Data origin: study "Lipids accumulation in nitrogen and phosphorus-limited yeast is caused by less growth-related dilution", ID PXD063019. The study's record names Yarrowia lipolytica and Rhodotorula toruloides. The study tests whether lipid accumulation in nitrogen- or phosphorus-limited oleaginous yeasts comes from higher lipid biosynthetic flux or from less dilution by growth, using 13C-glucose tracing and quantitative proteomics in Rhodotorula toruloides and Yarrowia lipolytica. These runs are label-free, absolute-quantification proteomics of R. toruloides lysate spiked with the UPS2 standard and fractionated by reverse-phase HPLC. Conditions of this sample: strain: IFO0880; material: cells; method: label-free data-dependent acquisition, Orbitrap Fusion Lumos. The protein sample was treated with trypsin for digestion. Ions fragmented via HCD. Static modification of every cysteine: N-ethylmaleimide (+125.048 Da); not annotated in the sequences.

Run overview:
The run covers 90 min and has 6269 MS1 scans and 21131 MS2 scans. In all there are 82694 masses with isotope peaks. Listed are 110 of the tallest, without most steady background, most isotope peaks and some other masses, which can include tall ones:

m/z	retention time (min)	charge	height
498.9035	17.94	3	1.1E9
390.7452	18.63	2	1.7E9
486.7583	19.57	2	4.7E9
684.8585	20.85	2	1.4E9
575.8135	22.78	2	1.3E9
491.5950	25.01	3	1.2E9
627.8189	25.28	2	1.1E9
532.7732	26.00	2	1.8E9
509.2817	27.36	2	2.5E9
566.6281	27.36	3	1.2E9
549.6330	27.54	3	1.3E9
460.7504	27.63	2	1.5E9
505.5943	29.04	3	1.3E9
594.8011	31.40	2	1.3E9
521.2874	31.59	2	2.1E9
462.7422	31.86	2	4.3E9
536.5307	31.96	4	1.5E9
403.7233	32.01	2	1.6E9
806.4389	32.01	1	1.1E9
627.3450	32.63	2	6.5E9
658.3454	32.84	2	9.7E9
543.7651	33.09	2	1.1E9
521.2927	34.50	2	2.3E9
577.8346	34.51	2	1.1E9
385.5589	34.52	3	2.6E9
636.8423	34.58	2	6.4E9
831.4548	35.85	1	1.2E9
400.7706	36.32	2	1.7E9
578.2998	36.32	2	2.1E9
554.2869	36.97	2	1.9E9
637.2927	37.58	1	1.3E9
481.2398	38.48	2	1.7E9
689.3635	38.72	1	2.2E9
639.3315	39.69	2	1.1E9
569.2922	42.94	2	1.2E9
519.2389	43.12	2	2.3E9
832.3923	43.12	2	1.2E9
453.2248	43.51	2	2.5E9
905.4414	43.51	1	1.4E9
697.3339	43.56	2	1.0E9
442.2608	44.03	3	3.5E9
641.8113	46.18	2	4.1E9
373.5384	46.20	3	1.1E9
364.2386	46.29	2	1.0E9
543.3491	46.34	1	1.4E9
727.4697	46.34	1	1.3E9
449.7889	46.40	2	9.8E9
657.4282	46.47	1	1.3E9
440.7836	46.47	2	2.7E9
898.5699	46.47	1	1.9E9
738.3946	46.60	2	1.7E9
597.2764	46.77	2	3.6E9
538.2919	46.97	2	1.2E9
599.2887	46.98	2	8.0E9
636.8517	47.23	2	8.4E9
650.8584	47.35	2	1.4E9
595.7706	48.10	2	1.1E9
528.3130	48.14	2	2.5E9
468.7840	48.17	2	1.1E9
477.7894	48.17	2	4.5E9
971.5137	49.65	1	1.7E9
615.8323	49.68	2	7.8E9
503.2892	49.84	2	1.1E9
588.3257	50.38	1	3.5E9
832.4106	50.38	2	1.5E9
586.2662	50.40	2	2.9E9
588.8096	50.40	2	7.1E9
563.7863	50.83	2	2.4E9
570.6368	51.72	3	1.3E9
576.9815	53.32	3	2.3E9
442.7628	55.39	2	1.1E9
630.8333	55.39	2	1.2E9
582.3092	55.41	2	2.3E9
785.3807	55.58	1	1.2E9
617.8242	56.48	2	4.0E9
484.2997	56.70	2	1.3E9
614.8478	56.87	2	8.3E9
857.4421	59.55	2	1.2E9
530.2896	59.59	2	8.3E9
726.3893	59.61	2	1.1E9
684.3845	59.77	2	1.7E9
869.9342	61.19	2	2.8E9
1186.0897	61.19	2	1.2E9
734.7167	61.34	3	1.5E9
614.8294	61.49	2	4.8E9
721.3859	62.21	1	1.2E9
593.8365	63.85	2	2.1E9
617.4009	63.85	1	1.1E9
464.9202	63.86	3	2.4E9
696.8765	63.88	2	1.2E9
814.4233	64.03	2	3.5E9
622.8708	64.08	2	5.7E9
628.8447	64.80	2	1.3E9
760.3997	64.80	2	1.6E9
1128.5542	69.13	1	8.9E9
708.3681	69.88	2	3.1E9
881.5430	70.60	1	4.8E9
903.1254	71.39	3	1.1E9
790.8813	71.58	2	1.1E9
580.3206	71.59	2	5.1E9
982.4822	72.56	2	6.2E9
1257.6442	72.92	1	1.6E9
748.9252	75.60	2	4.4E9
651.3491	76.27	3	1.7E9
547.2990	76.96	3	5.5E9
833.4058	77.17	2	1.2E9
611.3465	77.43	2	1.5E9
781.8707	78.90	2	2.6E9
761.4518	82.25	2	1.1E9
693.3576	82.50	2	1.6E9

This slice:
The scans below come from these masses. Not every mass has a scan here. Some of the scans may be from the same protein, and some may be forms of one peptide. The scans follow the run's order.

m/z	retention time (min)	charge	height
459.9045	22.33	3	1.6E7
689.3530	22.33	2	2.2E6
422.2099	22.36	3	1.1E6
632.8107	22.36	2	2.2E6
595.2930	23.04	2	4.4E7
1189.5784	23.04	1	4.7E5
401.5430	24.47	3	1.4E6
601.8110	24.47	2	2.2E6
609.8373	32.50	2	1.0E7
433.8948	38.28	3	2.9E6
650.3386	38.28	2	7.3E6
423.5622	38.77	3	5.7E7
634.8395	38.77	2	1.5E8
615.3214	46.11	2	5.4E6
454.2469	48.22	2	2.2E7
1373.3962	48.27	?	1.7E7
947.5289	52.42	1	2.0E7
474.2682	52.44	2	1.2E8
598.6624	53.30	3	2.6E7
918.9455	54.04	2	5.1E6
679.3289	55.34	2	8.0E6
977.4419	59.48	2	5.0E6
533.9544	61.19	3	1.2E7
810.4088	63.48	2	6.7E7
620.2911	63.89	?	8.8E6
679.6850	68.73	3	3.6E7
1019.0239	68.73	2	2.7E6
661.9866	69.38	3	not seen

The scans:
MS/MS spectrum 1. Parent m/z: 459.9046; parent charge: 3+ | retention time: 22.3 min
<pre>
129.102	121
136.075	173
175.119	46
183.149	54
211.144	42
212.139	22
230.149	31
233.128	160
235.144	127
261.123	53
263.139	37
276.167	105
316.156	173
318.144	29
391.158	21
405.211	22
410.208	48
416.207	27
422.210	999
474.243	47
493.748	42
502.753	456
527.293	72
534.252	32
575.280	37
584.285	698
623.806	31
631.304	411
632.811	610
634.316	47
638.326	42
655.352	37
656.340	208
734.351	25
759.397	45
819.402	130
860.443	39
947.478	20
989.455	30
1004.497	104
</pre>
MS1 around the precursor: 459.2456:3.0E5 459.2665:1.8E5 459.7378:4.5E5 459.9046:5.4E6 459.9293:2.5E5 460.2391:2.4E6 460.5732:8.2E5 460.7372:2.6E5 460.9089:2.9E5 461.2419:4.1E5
Annotated peaks: 136.075 imm. Y, 175.119 y1, 183.149 a2, 211.144 b2, 212.139 int(TK-H2O), 230.149 int(TK), 233.128 int(PY-CO), 261.123 int(PY), 276.167 y2, 316.156 y5²⁺, 318.144 int(PYG), 405.211 y3, 422.210 y7-NH3²⁺, 474.243 y8²⁺, 493.748 y9-H2O²⁺, 502.753 y9²⁺, 534.252 y4, 575.280 y10-H2O²⁺, 584.285 y10²⁺, 623.806 y11-H2O²⁺, 631.304 y5, 632.811 y11²⁺, 634.316 int(PYGSTK), 759.397 y6, 860.443 y7, 947.478 y8, 1004.497 y9
Matches:
#1 IPYGSTKPEETR | 0.99
Source protein: SacI homology domain-domain containing protein (FGENESH: predicted gene_7.346, A0A0K3CHX6)

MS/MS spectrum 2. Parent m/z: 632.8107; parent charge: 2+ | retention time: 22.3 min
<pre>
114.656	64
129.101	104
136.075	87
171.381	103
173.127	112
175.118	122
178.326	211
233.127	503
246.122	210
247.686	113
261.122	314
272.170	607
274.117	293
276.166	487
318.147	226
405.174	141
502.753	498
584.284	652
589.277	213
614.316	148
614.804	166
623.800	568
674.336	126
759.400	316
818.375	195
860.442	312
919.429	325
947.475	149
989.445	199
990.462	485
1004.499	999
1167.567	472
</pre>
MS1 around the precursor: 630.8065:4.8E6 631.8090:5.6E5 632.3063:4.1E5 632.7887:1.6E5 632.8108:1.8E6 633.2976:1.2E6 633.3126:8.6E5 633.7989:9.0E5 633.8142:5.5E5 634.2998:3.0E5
Compared with scan 1, this peptide measures about 113.09 Da lighter. The two peak together, so the shorter may have broken off the longer in the ion source. The peaks in common include scan 1's y1, y2, y6, y7, y8, y9, y9²⁺ and y10²⁺.
Annotated peaks: 136.075 imm. Y, 175.118 y1, 233.127 a2, 261.122 b2, 276.166 y2, 318.147 b3, 405.174 b4, 502.753 y9²⁺, 584.284 y10²⁺, 623.800 prec-H2O²⁺, 759.400 y6, 860.442 y7, 947.475 y8, 989.445 b9, 1004.499 y9, 1167.567 y10
Matches:
#1 PYGSTKPEETR | 0.99
Source protein: SacI homology domain-domain containing protein (FGENESH: predicted gene_7.346, A0A0K3CHX6)

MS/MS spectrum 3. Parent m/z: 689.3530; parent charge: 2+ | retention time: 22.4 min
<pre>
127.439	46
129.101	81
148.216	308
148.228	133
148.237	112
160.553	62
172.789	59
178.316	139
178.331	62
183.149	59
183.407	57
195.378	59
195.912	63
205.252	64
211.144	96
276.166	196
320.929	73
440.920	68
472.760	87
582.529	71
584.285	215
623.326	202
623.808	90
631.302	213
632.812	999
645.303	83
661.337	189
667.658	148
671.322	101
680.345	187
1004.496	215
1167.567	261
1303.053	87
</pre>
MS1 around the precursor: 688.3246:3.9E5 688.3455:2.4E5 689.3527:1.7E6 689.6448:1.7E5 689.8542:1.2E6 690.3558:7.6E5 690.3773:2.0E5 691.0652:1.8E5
Same neutral mass as scan 1, in a different charge state and at about the same time. Recurring here: scan 1's b2, y2, y5, y9, y10²⁺ and y11²⁺.
Annotated peaks: 183.149 a2, 211.144 b2, 276.166 y2, 584.285 y10²⁺, 623.808 y11-H2O²⁺, 631.302 y5, 632.812 y11²⁺, 680.345 prec-H2O²⁺, 1004.496 y9, 1167.567 y10
Matches:
#1 IPYGSTKPEETR | 0.90
Source protein: SacI homology domain-domain containing protein (FGENESH: predicted gene_7.346, A0A0K3CHX6)

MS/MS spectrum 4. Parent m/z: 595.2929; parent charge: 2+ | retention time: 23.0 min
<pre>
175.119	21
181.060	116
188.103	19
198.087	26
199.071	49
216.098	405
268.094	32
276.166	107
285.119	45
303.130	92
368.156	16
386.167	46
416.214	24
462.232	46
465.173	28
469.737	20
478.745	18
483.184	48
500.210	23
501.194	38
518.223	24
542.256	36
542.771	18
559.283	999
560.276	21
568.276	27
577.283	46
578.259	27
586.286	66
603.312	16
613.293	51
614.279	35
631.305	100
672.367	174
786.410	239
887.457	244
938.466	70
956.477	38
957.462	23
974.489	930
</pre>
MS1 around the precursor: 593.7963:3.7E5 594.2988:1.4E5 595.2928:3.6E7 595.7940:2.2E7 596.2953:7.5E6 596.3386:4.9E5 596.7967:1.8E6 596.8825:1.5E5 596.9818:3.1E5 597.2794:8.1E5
Annotated peaks: 175.119 y1, 188.103 a2, 198.087 b2-H2O, 199.071 b2-NH3, 216.098 b2, 276.166 y2, 285.119 b3-H2O, 303.130 b3, 386.167 b4-H2O, 416.214 int(STNL), 462.232 y4, 478.745 y9-H2O²⁺, 500.210 b5-H2O, 501.194 b5-NH3, 518.223 b5, 542.256 y5-NH3, 542.771 y10-H2O²⁺, 559.283 y5, 586.286 prec-H2O²⁺, 603.312 a6, 613.293 b6-H2O, 614.279 b6-NH3, 631.305 b6, 672.367 y6, 786.410 y7, 887.457 y8, 956.477 y9-H2O, 957.462 y9-NH3, 974.489 y9
Matches:
#1 SQSTNLPGETR | 0.99
Source protein: RHTO0S05e07360g1_1 (RHTO0S_05e07360g, A0A061AT84)

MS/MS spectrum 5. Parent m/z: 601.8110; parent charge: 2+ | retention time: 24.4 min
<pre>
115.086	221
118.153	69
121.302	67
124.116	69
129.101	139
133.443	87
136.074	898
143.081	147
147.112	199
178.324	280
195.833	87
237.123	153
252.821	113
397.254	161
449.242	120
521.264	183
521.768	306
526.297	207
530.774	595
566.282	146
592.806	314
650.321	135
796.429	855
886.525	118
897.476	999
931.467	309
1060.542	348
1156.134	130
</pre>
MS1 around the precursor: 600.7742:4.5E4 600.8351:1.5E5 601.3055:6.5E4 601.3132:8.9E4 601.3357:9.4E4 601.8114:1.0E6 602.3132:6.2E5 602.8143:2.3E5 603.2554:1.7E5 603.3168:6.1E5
Annotated peaks: 115.086 a2, 129.101 y1-H2O, 136.074 imm. Y, 143.081 b2, 147.112 y1, 397.254 y3, 449.242 y8²⁺, 521.768 y9-H2O²⁺, 526.297 y4, 530.774 y9²⁺, 592.806 prec-H2O²⁺, 796.429 y7, 897.476 y8, 1060.542 y9
Matches:
#1 AAYTGNVEHIK | 0.99
Source protein: Arginine methyl transferase (FGENESH: predicted gene_9.7, A0A0K3CK60)

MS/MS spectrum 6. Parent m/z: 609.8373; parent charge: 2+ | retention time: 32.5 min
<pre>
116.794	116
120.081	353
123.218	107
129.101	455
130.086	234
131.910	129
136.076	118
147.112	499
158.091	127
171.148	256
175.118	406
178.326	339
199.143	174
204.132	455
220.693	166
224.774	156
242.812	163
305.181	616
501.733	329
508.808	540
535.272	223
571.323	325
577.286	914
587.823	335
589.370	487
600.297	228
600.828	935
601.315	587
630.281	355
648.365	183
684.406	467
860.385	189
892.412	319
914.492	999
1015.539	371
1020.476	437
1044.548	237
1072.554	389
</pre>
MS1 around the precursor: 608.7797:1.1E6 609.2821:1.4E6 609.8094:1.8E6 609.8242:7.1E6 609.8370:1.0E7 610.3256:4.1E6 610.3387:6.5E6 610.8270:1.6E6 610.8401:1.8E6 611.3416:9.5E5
Annotated peaks: 129.101 y1-H2O, 130.086 y1-NH3, 147.112 y1, 204.132 y2, 305.181 y3, 508.808 y9²⁺, 535.272 y5, 571.323 b5, 600.828 prec-H2O²⁺, 601.315 prec-NH3²⁺, 648.365 y6, 684.406 b6, 914.492 b8, 1015.539 b9, 1072.554 b10
Matches:
#1 SDRLVLTETGK | 0.95
Source protein: FGENESH: predicted gene_18.20 protein (FGENESH: predicted gene_18.20, A0A0K3CR79)

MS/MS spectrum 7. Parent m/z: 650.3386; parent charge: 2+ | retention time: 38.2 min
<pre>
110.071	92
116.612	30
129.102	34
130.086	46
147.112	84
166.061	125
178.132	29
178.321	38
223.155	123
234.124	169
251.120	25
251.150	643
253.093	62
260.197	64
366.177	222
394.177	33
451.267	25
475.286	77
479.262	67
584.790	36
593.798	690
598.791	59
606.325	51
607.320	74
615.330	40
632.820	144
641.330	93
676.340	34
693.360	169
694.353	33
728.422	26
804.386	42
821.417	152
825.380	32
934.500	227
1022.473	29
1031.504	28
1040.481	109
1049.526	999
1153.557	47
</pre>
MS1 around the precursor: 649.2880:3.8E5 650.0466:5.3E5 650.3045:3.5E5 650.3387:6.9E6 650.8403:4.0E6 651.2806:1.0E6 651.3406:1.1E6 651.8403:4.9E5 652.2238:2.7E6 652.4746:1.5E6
Annotated peaks: 110.071 imm. H, 129.102 y1-H2O, 130.086 y1-NH3, 147.112 y1, 223.155 a2, 251.150 b2, 253.093 int(HD), 260.197 y2, 366.177 b3, 451.267 a4, 475.286 y4, 479.262 b4, 584.790 y10-H2O²⁺, 593.798 y10²⁺, 606.325 y5, 607.320 b5, 641.330 prec-H2O²⁺, 676.340 b6-H2O, 693.360 y6, 694.353 b6, 804.386 y7-NH3, 821.417 y7, 934.500 y8, 1022.473 b9-H2O, 1040.481 b9, 1049.526 y9, 1153.557 b10
Matches:
#1 LHDLQSMSQIK | 0.99
Source protein: Putative DNA mismatch repair protein (FGENESH: predicted gene_9.428, A0A0K3CPV9)

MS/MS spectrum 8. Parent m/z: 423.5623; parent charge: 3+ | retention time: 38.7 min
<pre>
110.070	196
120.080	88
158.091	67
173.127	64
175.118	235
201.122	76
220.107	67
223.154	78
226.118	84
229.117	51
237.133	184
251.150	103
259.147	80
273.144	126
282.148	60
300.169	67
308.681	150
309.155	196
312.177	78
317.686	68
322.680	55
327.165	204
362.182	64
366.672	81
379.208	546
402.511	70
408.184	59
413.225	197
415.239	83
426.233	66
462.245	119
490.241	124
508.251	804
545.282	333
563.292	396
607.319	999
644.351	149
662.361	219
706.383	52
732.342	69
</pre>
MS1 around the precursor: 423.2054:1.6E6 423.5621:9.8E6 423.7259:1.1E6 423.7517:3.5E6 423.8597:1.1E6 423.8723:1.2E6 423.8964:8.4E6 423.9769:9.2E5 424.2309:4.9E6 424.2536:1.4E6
Annotated peaks: 110.070 imm. H, 120.080 imm. F, 158.091 y1-NH3, 173.127 int(TV-CO), 175.118 y1, 201.122 int(TV), 226.118 int(PQ), 229.117 int(VE), 237.133 b2, 273.144 b5-H2O²⁺, 282.148 b5²⁺, 309.155 int(PQT-H2O), 322.680 b6-H2O²⁺, 327.165 int(PQT), 362.182 y3-NH3, 379.208 y3, 426.233 int(PQTV), 462.245 b4, 490.241 y4-H2O, 508.251 y4, 545.282 b5-H2O, 563.292 b5, 607.319 y5, 644.351 b6-H2O, 662.361 b6, 706.383 y6
Matches:
#1 VHPQTVVEGFR | 0.99
Source protein: CCT-beta (AAT19DRAFT_8410, A0A2T0AH70)

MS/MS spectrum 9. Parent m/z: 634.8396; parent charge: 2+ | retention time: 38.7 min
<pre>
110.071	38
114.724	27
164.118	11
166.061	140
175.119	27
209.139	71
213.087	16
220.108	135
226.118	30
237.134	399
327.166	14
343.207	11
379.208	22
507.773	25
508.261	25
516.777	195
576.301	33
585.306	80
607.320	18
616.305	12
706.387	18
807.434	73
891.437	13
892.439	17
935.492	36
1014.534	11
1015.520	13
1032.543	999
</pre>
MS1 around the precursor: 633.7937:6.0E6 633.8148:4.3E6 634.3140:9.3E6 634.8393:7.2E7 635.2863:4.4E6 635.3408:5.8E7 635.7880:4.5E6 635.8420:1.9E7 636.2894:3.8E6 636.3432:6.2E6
The same neutral mass as scan 8, at another charge and at about the same time. The peaks in common include that scan's b2, y1, y3, y5 and y6.
Annotated peaks: 110.071 imm. H, 175.119 y1, 209.139 a2, 226.118 int(PQ), 237.134 b2, 327.166 int(PQT), 379.208 y3, 507.773 y9-H2O²⁺, 516.777 y9²⁺, 576.301 y10-H2O²⁺, 585.306 y10²⁺, 607.320 y5, 706.387 y6, 807.434 y7, 935.492 y8, 1014.534 y9-H2O, 1015.520 y9-NH3, 1032.543 y9
Matches:
#1 VHPQTVVEGFR | 0.99
Source protein: CCT-beta (AAT19DRAFT_8410, A0A2T0AH70)

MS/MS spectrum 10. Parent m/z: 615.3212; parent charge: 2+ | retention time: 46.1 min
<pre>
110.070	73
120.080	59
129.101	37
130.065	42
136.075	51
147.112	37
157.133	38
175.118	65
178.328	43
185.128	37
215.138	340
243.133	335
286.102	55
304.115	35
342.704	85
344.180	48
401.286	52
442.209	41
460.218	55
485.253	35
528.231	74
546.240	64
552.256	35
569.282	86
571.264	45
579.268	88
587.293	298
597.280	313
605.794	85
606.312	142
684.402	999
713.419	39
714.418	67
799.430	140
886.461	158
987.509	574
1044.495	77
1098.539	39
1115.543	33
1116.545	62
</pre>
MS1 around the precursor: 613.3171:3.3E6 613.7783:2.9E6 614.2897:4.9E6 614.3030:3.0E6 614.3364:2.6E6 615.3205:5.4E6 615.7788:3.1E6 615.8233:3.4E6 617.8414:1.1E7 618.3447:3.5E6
Annotated peaks: 175.118 y1, 215.138 a2, 243.133 b2, 286.102 int(TSD-H2O), 304.115 int(TSD), 342.704 y6²⁺, 344.180 b3, 401.286 y3, 485.253 y9-H2O²⁺, 528.231 b5-H2O, 546.240 b5, 606.312 prec-H2O²⁺, 684.402 y6, 799.430 y7, 886.461 y8, 987.509 y9, 1098.539 y10-H2O, 1116.545 y10
Matches:
#1 LETSDPGEIIR | 0.99
Source protein: SacI homology domain-domain containing protein (FGENESH: predicted gene_7.346, A0A0K3CHX6)

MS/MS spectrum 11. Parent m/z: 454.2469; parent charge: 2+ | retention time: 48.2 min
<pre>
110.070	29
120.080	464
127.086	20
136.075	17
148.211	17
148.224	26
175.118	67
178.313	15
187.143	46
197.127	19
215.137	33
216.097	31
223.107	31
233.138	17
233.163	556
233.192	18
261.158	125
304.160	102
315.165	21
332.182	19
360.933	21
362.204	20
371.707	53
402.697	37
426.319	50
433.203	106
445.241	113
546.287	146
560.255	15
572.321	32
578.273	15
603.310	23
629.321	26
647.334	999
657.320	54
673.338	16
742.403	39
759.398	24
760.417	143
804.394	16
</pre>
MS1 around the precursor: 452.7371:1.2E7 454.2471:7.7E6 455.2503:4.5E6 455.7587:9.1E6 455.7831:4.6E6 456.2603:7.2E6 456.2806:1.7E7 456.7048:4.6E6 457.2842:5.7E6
Annotated peaks: 120.080 imm. F, 175.118 y1, 187.143 int(LT-CO), 197.127 int(LT-H2O), 215.137 int(LT), 233.163 a2, 261.158 b2, 304.160 y2, 315.165 y5-H2O²⁺, 362.204 b3, 371.707 y6-H2O²⁺, 433.203 y3, 445.241 prec-H2O²⁺, 546.287 y4, 629.321 y5-H2O, 647.334 y5, 742.403 y6-H2O, 760.417 y6
Matches:
#1 FLTLEER | 0.99
Source protein: Transcriptional activator HAP2 (RHTO0S_13e05314g, A0A061BJB6)

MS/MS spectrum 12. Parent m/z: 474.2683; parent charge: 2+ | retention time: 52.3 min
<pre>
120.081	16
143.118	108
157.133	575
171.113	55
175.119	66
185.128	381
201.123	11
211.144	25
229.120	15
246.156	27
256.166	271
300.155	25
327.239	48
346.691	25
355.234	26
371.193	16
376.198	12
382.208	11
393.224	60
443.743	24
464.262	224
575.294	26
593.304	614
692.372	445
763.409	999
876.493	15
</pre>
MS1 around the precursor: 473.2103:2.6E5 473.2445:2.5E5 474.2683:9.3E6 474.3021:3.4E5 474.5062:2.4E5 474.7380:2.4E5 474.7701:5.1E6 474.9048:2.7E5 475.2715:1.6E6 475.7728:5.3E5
Annotated peaks: 120.081 imm. F, 143.118 int(AV-CO), 157.133 a2, 171.113 int(AV), 175.119 y1, 185.128 b2, 201.123 int(VE-CO), 229.120 int(VE), 246.156 y2, 256.166 b3, 300.155 int(AVE), 327.239 a4, 346.691 y6²⁺, 355.234 b4, 371.193 int(AVEA), 376.198 y3-NH3, 382.208 y7²⁺, 393.224 y3, 464.262 y4, 575.294 y5-H2O, 593.304 y5, 692.372 y6, 763.409 y7, 876.493 y8
Matches:
#1 ALAVEAFAR | 0.99
Source protein: CCT-beta (AAT19DRAFT_8410, A0A2T0AH70)

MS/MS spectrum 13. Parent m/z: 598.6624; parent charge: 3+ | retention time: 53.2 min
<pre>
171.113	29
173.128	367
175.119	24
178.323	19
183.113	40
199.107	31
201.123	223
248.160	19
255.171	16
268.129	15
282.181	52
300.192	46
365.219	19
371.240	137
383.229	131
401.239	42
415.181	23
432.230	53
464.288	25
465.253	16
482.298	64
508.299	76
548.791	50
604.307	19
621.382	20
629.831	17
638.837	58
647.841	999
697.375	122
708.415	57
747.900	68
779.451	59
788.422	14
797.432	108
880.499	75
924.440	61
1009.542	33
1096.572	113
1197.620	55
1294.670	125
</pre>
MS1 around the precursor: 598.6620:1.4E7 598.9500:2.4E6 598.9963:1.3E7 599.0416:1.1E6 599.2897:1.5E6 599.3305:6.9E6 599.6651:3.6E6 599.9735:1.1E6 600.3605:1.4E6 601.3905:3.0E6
Annotated peaks: 171.113 int(PT-CO), 173.128 a2, 175.119 y1, 183.113 b2-H2O, 199.107 int(PT), 201.123 b2, 282.181 b3-H2O, 300.192 b3, 371.240 y3, 383.229 b4-H2O, 401.239 b4, 415.181 int(PTSE), 482.298 b5-H2O, 508.299 y4, 548.791 y10²⁺, 621.382 y5, 638.837 y12-H2O²⁺, 647.841 y12²⁺, 697.375 y13²⁺, 708.415 y6, 747.900 y14²⁺, 779.451 y7, 788.422 y15-H2O²⁺, 797.432 y15²⁺, 880.499 y8, 1009.542 y9, 1096.572 y10, 1197.620 y11, 1294.670 y12
Matches:
#1 SIVTVPTSETASLHPVR | 0.99
Source protein: BY PROTMAP: gi|472585211|gb|EMS22777.1| C6 transcription factor [Rhodosporidium toruloides NP11] gi|647400022|emb|CDR45106.1| RHTO0S10e05072g1_1 [Rhodosporidium toruloides] (FGENESH: predicted gene_6.195, A0A0K3CFR6)

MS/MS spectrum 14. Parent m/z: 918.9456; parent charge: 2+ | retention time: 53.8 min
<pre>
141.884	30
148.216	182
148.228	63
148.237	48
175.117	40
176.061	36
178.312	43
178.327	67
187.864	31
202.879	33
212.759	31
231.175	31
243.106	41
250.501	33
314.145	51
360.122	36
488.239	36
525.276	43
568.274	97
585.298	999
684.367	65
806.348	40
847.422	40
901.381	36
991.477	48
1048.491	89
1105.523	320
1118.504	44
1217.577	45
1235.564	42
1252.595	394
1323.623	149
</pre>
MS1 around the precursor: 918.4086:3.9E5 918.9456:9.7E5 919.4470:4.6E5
Annotated peaks: 175.117 y1, 243.106 int(NQ), 314.145 int(NQA), 488.239 y4, 568.274 b6-NH3, 585.298 b6, 684.367 y6, 847.422 y7, 991.477 y9, 1048.491 y10, 1105.523 y11, 1235.564 b13-NH3, 1252.595 b13, 1323.623 y13
Matches:
#1 SALNQAFGGGSYVPPSER | 0.99
Source protein: Sorting nexin-3 (FGENESH: predicted gene_4.9, A0A0K3CCS2)

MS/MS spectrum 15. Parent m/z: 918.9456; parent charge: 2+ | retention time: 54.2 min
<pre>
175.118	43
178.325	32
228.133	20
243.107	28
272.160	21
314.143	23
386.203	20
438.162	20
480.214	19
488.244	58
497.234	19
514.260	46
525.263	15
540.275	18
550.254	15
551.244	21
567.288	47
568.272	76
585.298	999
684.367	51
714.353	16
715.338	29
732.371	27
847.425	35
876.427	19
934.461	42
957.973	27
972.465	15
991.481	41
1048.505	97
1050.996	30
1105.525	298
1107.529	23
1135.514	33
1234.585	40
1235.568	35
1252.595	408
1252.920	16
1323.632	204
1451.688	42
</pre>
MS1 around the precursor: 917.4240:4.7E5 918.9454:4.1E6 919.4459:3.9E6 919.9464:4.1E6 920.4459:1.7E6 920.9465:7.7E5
Same precursor as scan 14 and at about the same time. The peaks in common include that scan's y1, y4, y6, y7, y9, y10, y11 and y13.
Annotated peaks: 175.118 y1, 228.133 int(LN), 243.107 int(NQ), 272.160 b3, 314.143 int(NQA), 386.203 b4, 488.244 y4, 497.234 b5-NH3, 514.260 b5, 567.288 b6-H2O, 568.272 b6-NH3, 585.298 b6, 684.367 y6, 714.353 b7-H2O, 715.338 b7-NH3, 732.371 b7, 847.425 y7, 934.461 y8, 991.481 y9, 1048.505 y10, 1105.525 y11, 1135.514 b12-H2O, 1234.585 b13-H2O, 1235.568 b13-NH3, 1252.595 b13, 1323.632 y13, 1451.688 y14
Matches:
#1 SALNQAFGGGSYVPPSER | 0.99
Source protein: Sorting nexin-3 (FGENESH: predicted gene_4.9, A0A0K3CCS2)

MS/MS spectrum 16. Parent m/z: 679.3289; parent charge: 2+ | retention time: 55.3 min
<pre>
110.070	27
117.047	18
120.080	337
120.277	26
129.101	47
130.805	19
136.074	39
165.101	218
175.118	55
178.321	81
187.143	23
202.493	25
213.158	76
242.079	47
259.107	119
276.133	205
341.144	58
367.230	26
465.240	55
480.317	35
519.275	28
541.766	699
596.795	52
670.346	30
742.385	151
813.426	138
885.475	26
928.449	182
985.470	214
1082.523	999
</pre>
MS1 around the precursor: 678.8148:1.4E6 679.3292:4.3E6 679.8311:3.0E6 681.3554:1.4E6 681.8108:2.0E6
Annotated peaks: 120.080 imm. F, 136.074 imm. Y, 175.118 y1, 259.107 b2-NH3, 276.133 b2, 341.144 int(PGN[Deamidated]A), 541.766 y10²⁺, 742.385 y6, 813.426 y7, 928.449 y8, 985.470 y9, 1082.523 y10
Matches:
#1 FQPGN[Deamidated]ASFAYVR | 0.99
Source protein: FGENESH: predicted gene_18.20 protein (FGENESH: predicted gene_18.20, A0A0K3CR79)

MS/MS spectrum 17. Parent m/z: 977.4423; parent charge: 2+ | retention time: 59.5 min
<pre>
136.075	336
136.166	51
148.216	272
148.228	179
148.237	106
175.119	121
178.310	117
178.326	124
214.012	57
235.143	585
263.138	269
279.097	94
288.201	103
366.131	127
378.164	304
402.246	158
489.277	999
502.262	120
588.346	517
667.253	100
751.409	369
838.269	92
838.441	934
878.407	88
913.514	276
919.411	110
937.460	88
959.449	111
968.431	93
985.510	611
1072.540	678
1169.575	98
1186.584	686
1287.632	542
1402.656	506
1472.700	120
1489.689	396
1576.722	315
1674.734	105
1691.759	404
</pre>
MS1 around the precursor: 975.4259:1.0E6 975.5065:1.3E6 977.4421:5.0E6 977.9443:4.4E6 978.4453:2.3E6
Annotated peaks: none made
Matches: no peptide assigned

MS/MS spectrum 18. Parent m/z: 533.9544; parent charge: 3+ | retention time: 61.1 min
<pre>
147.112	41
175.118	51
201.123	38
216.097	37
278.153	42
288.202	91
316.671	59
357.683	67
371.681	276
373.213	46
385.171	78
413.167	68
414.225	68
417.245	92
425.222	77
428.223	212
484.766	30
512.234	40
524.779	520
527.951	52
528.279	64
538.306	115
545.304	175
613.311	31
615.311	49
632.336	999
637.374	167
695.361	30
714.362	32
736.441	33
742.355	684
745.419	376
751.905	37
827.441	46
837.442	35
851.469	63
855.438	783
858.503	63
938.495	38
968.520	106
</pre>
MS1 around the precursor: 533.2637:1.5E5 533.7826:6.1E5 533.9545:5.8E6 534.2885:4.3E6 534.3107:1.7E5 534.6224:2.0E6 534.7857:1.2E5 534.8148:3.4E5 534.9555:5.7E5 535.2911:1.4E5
Annotated peaks: 175.118 y1, 201.123 int(IS), 216.097 int(SQ), 288.202 y2, 316.671 y5²⁺, 371.681 b6²⁺, 373.213 y6²⁺, 417.245 y3, 428.223 b7²⁺, 484.766 b8²⁺, 527.951 prec-H2O³⁺, 528.279 b9²⁺, 545.304 y4, 613.311 b5, 615.311 y5-NH3, 632.336 y5, 695.361 y11²⁺, 714.362 a6, 742.355 b6, 745.419 y6, 751.905 y12²⁺, 827.441 a7, 855.438 b7, 858.503 y7, 968.520 b8
Matches:
#1 PIRDMEIISQELR | 0.99
Source protein: Obg-like ATPase homolog (FGENESH: predicted gene_8.157, A0A0K3CMQ5)

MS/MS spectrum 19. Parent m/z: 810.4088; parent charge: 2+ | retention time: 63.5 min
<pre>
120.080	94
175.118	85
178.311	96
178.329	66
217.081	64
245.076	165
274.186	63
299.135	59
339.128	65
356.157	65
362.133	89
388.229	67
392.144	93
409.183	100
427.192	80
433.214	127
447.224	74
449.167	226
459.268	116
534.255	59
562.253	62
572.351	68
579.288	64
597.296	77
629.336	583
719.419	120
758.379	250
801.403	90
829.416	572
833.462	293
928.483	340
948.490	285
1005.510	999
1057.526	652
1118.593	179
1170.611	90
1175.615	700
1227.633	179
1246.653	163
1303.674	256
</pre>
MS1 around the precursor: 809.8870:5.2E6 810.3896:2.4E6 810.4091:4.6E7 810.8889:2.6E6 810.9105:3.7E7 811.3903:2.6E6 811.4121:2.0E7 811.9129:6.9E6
Annotated peaks: 120.080 imm. F, 175.118 y1, 274.186 y2, 299.135 b4-H2O, 356.157 b5-H2O, 388.229 y3, 427.192 b6-H2O, 459.268 y4, 572.351 y5, 597.296 b8-H2O, 719.419 y6, 801.403 prec-H2O²⁺, 833.462 y7, 948.490 y8, 1005.510 y9, 1118.593 y10, 1175.615 y11, 1246.653 y12, 1303.674 y13
Matches:
#1 GASTGAGLGN[Deamidated]NFLANVR | 0.95
Source protein: Obg-like ATPase homolog (FGENESH: predicted gene_8.157, A0A0K3CMQ5)

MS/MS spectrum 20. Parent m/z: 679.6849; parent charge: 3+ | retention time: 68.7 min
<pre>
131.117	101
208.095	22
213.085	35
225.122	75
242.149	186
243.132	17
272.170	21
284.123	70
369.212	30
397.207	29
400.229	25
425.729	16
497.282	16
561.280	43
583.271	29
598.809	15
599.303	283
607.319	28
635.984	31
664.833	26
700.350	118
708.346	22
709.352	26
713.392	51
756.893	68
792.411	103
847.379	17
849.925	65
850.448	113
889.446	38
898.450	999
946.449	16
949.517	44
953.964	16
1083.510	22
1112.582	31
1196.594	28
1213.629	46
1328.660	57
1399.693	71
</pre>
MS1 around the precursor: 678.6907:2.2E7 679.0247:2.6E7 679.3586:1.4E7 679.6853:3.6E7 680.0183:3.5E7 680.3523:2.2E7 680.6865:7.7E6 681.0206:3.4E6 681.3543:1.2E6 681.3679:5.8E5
Annotated peaks: 213.085 int(PD), 225.122 b2-NH3, 242.149 b2, 272.170 y2, 284.123 int(PDA), 397.207 int(PDAI), 400.229 y3, 425.729 y7²⁺, 583.271 int(PDAIAD), 598.809 y10-NH3²⁺, 599.303 y16³⁺, 607.319 y10²⁺, 664.833 y11²⁺, 700.350 y12²⁺, 713.392 y6, 756.893 y13²⁺, 792.411 y14²⁺, 849.925 y15²⁺, 850.448 y7, 889.446 y16-H2O²⁺, 898.450 y16²⁺, 949.517 y8, 953.964 y17-NH3²⁺, 1112.582 y9, 1196.594 y10-NH3, 1213.629 y10, 1328.660 y11, 1399.693 y12
Matches:
#1 LQPDAIADTYVHLAEQPR | 0.99
Source protein: Short-chain dehydrogenase/reductase SDR family protein (FGENESH: predicted gene_7.225, A0A0K3CE12)

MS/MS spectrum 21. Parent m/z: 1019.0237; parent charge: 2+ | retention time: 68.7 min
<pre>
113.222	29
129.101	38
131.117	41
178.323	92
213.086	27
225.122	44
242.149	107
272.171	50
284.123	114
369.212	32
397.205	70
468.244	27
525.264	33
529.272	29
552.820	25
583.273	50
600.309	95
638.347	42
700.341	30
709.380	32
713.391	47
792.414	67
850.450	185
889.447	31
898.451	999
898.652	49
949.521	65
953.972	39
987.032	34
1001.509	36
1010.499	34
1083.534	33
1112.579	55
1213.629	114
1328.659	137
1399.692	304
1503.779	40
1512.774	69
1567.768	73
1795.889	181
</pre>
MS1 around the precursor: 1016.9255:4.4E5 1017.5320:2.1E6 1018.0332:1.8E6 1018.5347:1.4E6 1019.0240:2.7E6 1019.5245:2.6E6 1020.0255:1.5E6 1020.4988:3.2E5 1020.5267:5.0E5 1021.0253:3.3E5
Same neutral mass as scan 20, at another charge and at about the same time. Shared peaks include that scan's y7, y8, y9, y10, y11, y12, y14²⁺ and y16²⁺.
Annotated peaks: 213.086 int(PD), 225.122 b2-NH3, 242.149 b2, 272.171 y2, 284.123 int(PDA), 397.205 int(PDAI), 468.244 int(PDAIA), 525.264 b5, 529.272 y4, 583.273 int(PDAIAD), 600.309 y5, 638.347 b6, 709.380 b7, 713.391 y6, 792.414 y14²⁺, 850.450 y7, 889.447 y16-H2O²⁺, 898.451 y16²⁺, 949.521 y8, 953.972 y17-NH3²⁺, 1010.499 prec-NH3²⁺, 1112.579 y9, 1213.629 y10, 1328.659 y11, 1399.692 y12, 1512.774 y13, 1795.889 y16
Matches:
#1 LQPDAIADTYVHLAEQPR | 0.99
Source protein: Short-chain dehydrogenase/reductase SDR family protein (FGENESH: predicted gene_7.225, A0A0K3CE12)

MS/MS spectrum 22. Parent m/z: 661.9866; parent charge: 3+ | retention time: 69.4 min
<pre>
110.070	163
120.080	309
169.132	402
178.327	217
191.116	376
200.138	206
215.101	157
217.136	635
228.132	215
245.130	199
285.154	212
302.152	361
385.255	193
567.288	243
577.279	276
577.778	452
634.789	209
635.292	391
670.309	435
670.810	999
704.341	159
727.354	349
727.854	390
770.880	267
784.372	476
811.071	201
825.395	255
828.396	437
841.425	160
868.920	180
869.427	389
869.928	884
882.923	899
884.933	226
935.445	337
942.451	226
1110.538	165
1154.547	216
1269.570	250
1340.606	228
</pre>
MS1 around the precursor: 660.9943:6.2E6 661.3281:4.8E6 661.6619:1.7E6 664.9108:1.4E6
Annotated peaks: 110.070 imm. H, 120.080 imm. F, 191.116 a2, 385.255 y3, 635.292 b12²⁺, 882.923 y16²⁺, 1269.570 b12
Matches:
#1 AFDDADVIHVEGDVDPIR via the M+1 peak | 0.30
Source protein: Obg-like ATPase homolog (FGENESH: predicted gene_8.157, A0A0K3CMQ5), if the peptide is right

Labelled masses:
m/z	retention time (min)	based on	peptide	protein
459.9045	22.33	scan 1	IPYGSTKPEETR	SacI homology domain-domain containing protein (A0A0K3CHX6)
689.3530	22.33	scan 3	IPYGSTKPEETR	SacI homology domain-domain containing protein (A0A0K3CHX6)
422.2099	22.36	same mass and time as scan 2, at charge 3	PYGSTKPEETR	SacI homology domain-domain containing protein (A0A0K3CHX6)
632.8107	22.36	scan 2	PYGSTKPEETR	SacI homology domain-domain containing protein (A0A0K3CHX6)
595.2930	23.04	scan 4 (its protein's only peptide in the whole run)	SQSTNLPGETR	RHTO0S05e07360g1_1 (A0A061AT84) (rests on one peptide)
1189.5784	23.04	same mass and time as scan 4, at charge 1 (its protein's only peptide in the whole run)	SQSTNLPGETR	RHTO0S05e07360g1_1 (A0A061AT84) (rests on one peptide)
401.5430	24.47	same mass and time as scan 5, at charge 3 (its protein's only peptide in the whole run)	AAYTGNVEHIK	Arginine methyl transferase (A0A0K3CK60) (rests on one peptide)
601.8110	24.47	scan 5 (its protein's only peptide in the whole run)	AAYTGNVEHIK	Arginine methyl transferase (A0A0K3CK60) (rests on one peptide)
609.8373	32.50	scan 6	SDRLVLTETGK	FGENESH: predicted gene_18.20 protein (A0A0K3CR79)
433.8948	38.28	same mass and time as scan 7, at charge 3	LHDLQSMSQIK	Putative DNA mismatch repair protein (A0A0K3CPV9)
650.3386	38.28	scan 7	LHDLQSMSQIK	Putative DNA mismatch repair protein (A0A0K3CPV9)
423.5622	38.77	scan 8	VHPQTVVEGFR	CCT-beta (A0A2T0AH70)
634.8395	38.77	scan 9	VHPQTVVEGFR	CCT-beta (A0A2T0AH70)
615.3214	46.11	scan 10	LETSDPGEIIR	SacI homology domain-domain containing protein (A0A0K3CHX6)
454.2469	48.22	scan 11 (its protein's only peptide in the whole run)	FLTLEER	Transcriptional activator HAP2 (A0A061BJB6) (rests on one peptide)
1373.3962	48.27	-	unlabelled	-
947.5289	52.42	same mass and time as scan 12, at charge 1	ALAVEAFAR	CCT-beta (A0A2T0AH70)
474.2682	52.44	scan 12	ALAVEAFAR	CCT-beta (A0A2T0AH70)
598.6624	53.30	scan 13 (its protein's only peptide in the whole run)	SIVTVPTSETASLHPVR	BY PROTMAP: gi|472585211|gb|EMS22777.1| C6 transcription factor [Rhodosporidium toruloides NP11] gi|647400022|emb|CDR45106.1| RHTO0S10e05072g1_1 [Rhodosporidium toruloides] (A0A0K3CFR6) (rests on one peptide)
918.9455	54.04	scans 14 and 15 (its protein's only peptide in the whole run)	SALNQAFGGGSYVPPSER	Sorting nexin-3 (A0A0K3CCS2) (rests on one peptide)
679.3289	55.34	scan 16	FQPGN[Deamidated]ASFAYVR	FGENESH: predicted gene_18.20 protein (A0A0K3CR79)
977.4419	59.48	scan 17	unlabelled	-
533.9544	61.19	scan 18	PIRDMEIISQELR	Obg-like ATPase homolog (A0A0K3CMQ5)
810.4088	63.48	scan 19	GASTGAGLGN[Deamidated]NFLANVR	Obg-like ATPase homolog (A0A0K3CMQ5)
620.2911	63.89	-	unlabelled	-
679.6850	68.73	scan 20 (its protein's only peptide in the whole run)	LQPDAIADTYVHLAEQPR	Short-chain dehydrogenase/reductase SDR family protein (A0A0K3CE12) (rests on one peptide)
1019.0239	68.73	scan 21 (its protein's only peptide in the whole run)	LQPDAIADTYVHLAEQPR	Short-chain dehydrogenase/reductase SDR family protein (A0A0K3CE12) (rests on one peptide)
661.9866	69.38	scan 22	AFDDADVIHVEGDVDPIR via the M+1 peak (only a guess)	Obg-like ATPase homolog (A0A0K3CMQ5), if the peptide is right

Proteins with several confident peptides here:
- Scans 1, 2, 3 and 10: 3 peptides of SacI homology domain-domain containing protein (FGENESH: predicted gene_7.346, A0A0K3CHX6). These scans cover residues 63-74 and 711-721 of its 993 residues.
- Scans 6 and 16: 2 peptides of FGENESH: predicted gene_18.20 protein (FGENESH: predicted gene_18.20, A0A0K3CR79). These scans cover residues 35-45 and 55-66 of its 144 residues.
- Scans 8, 9 and 12: 2 peptides of CCT-beta (AAT19DRAFT_8410, A0A2T0AH70). These scans cover residues 115-125 and 427-435 of its 525 residues.
- Scans 18 and 19: 2 peptides of Obg-like ATPase homolog (FGENESH: predicted gene_8.157, A0A0K3CMQ5). These scans cover residues 98-114 and 140-152 of its 395 residues. Scan 22 may belong here too.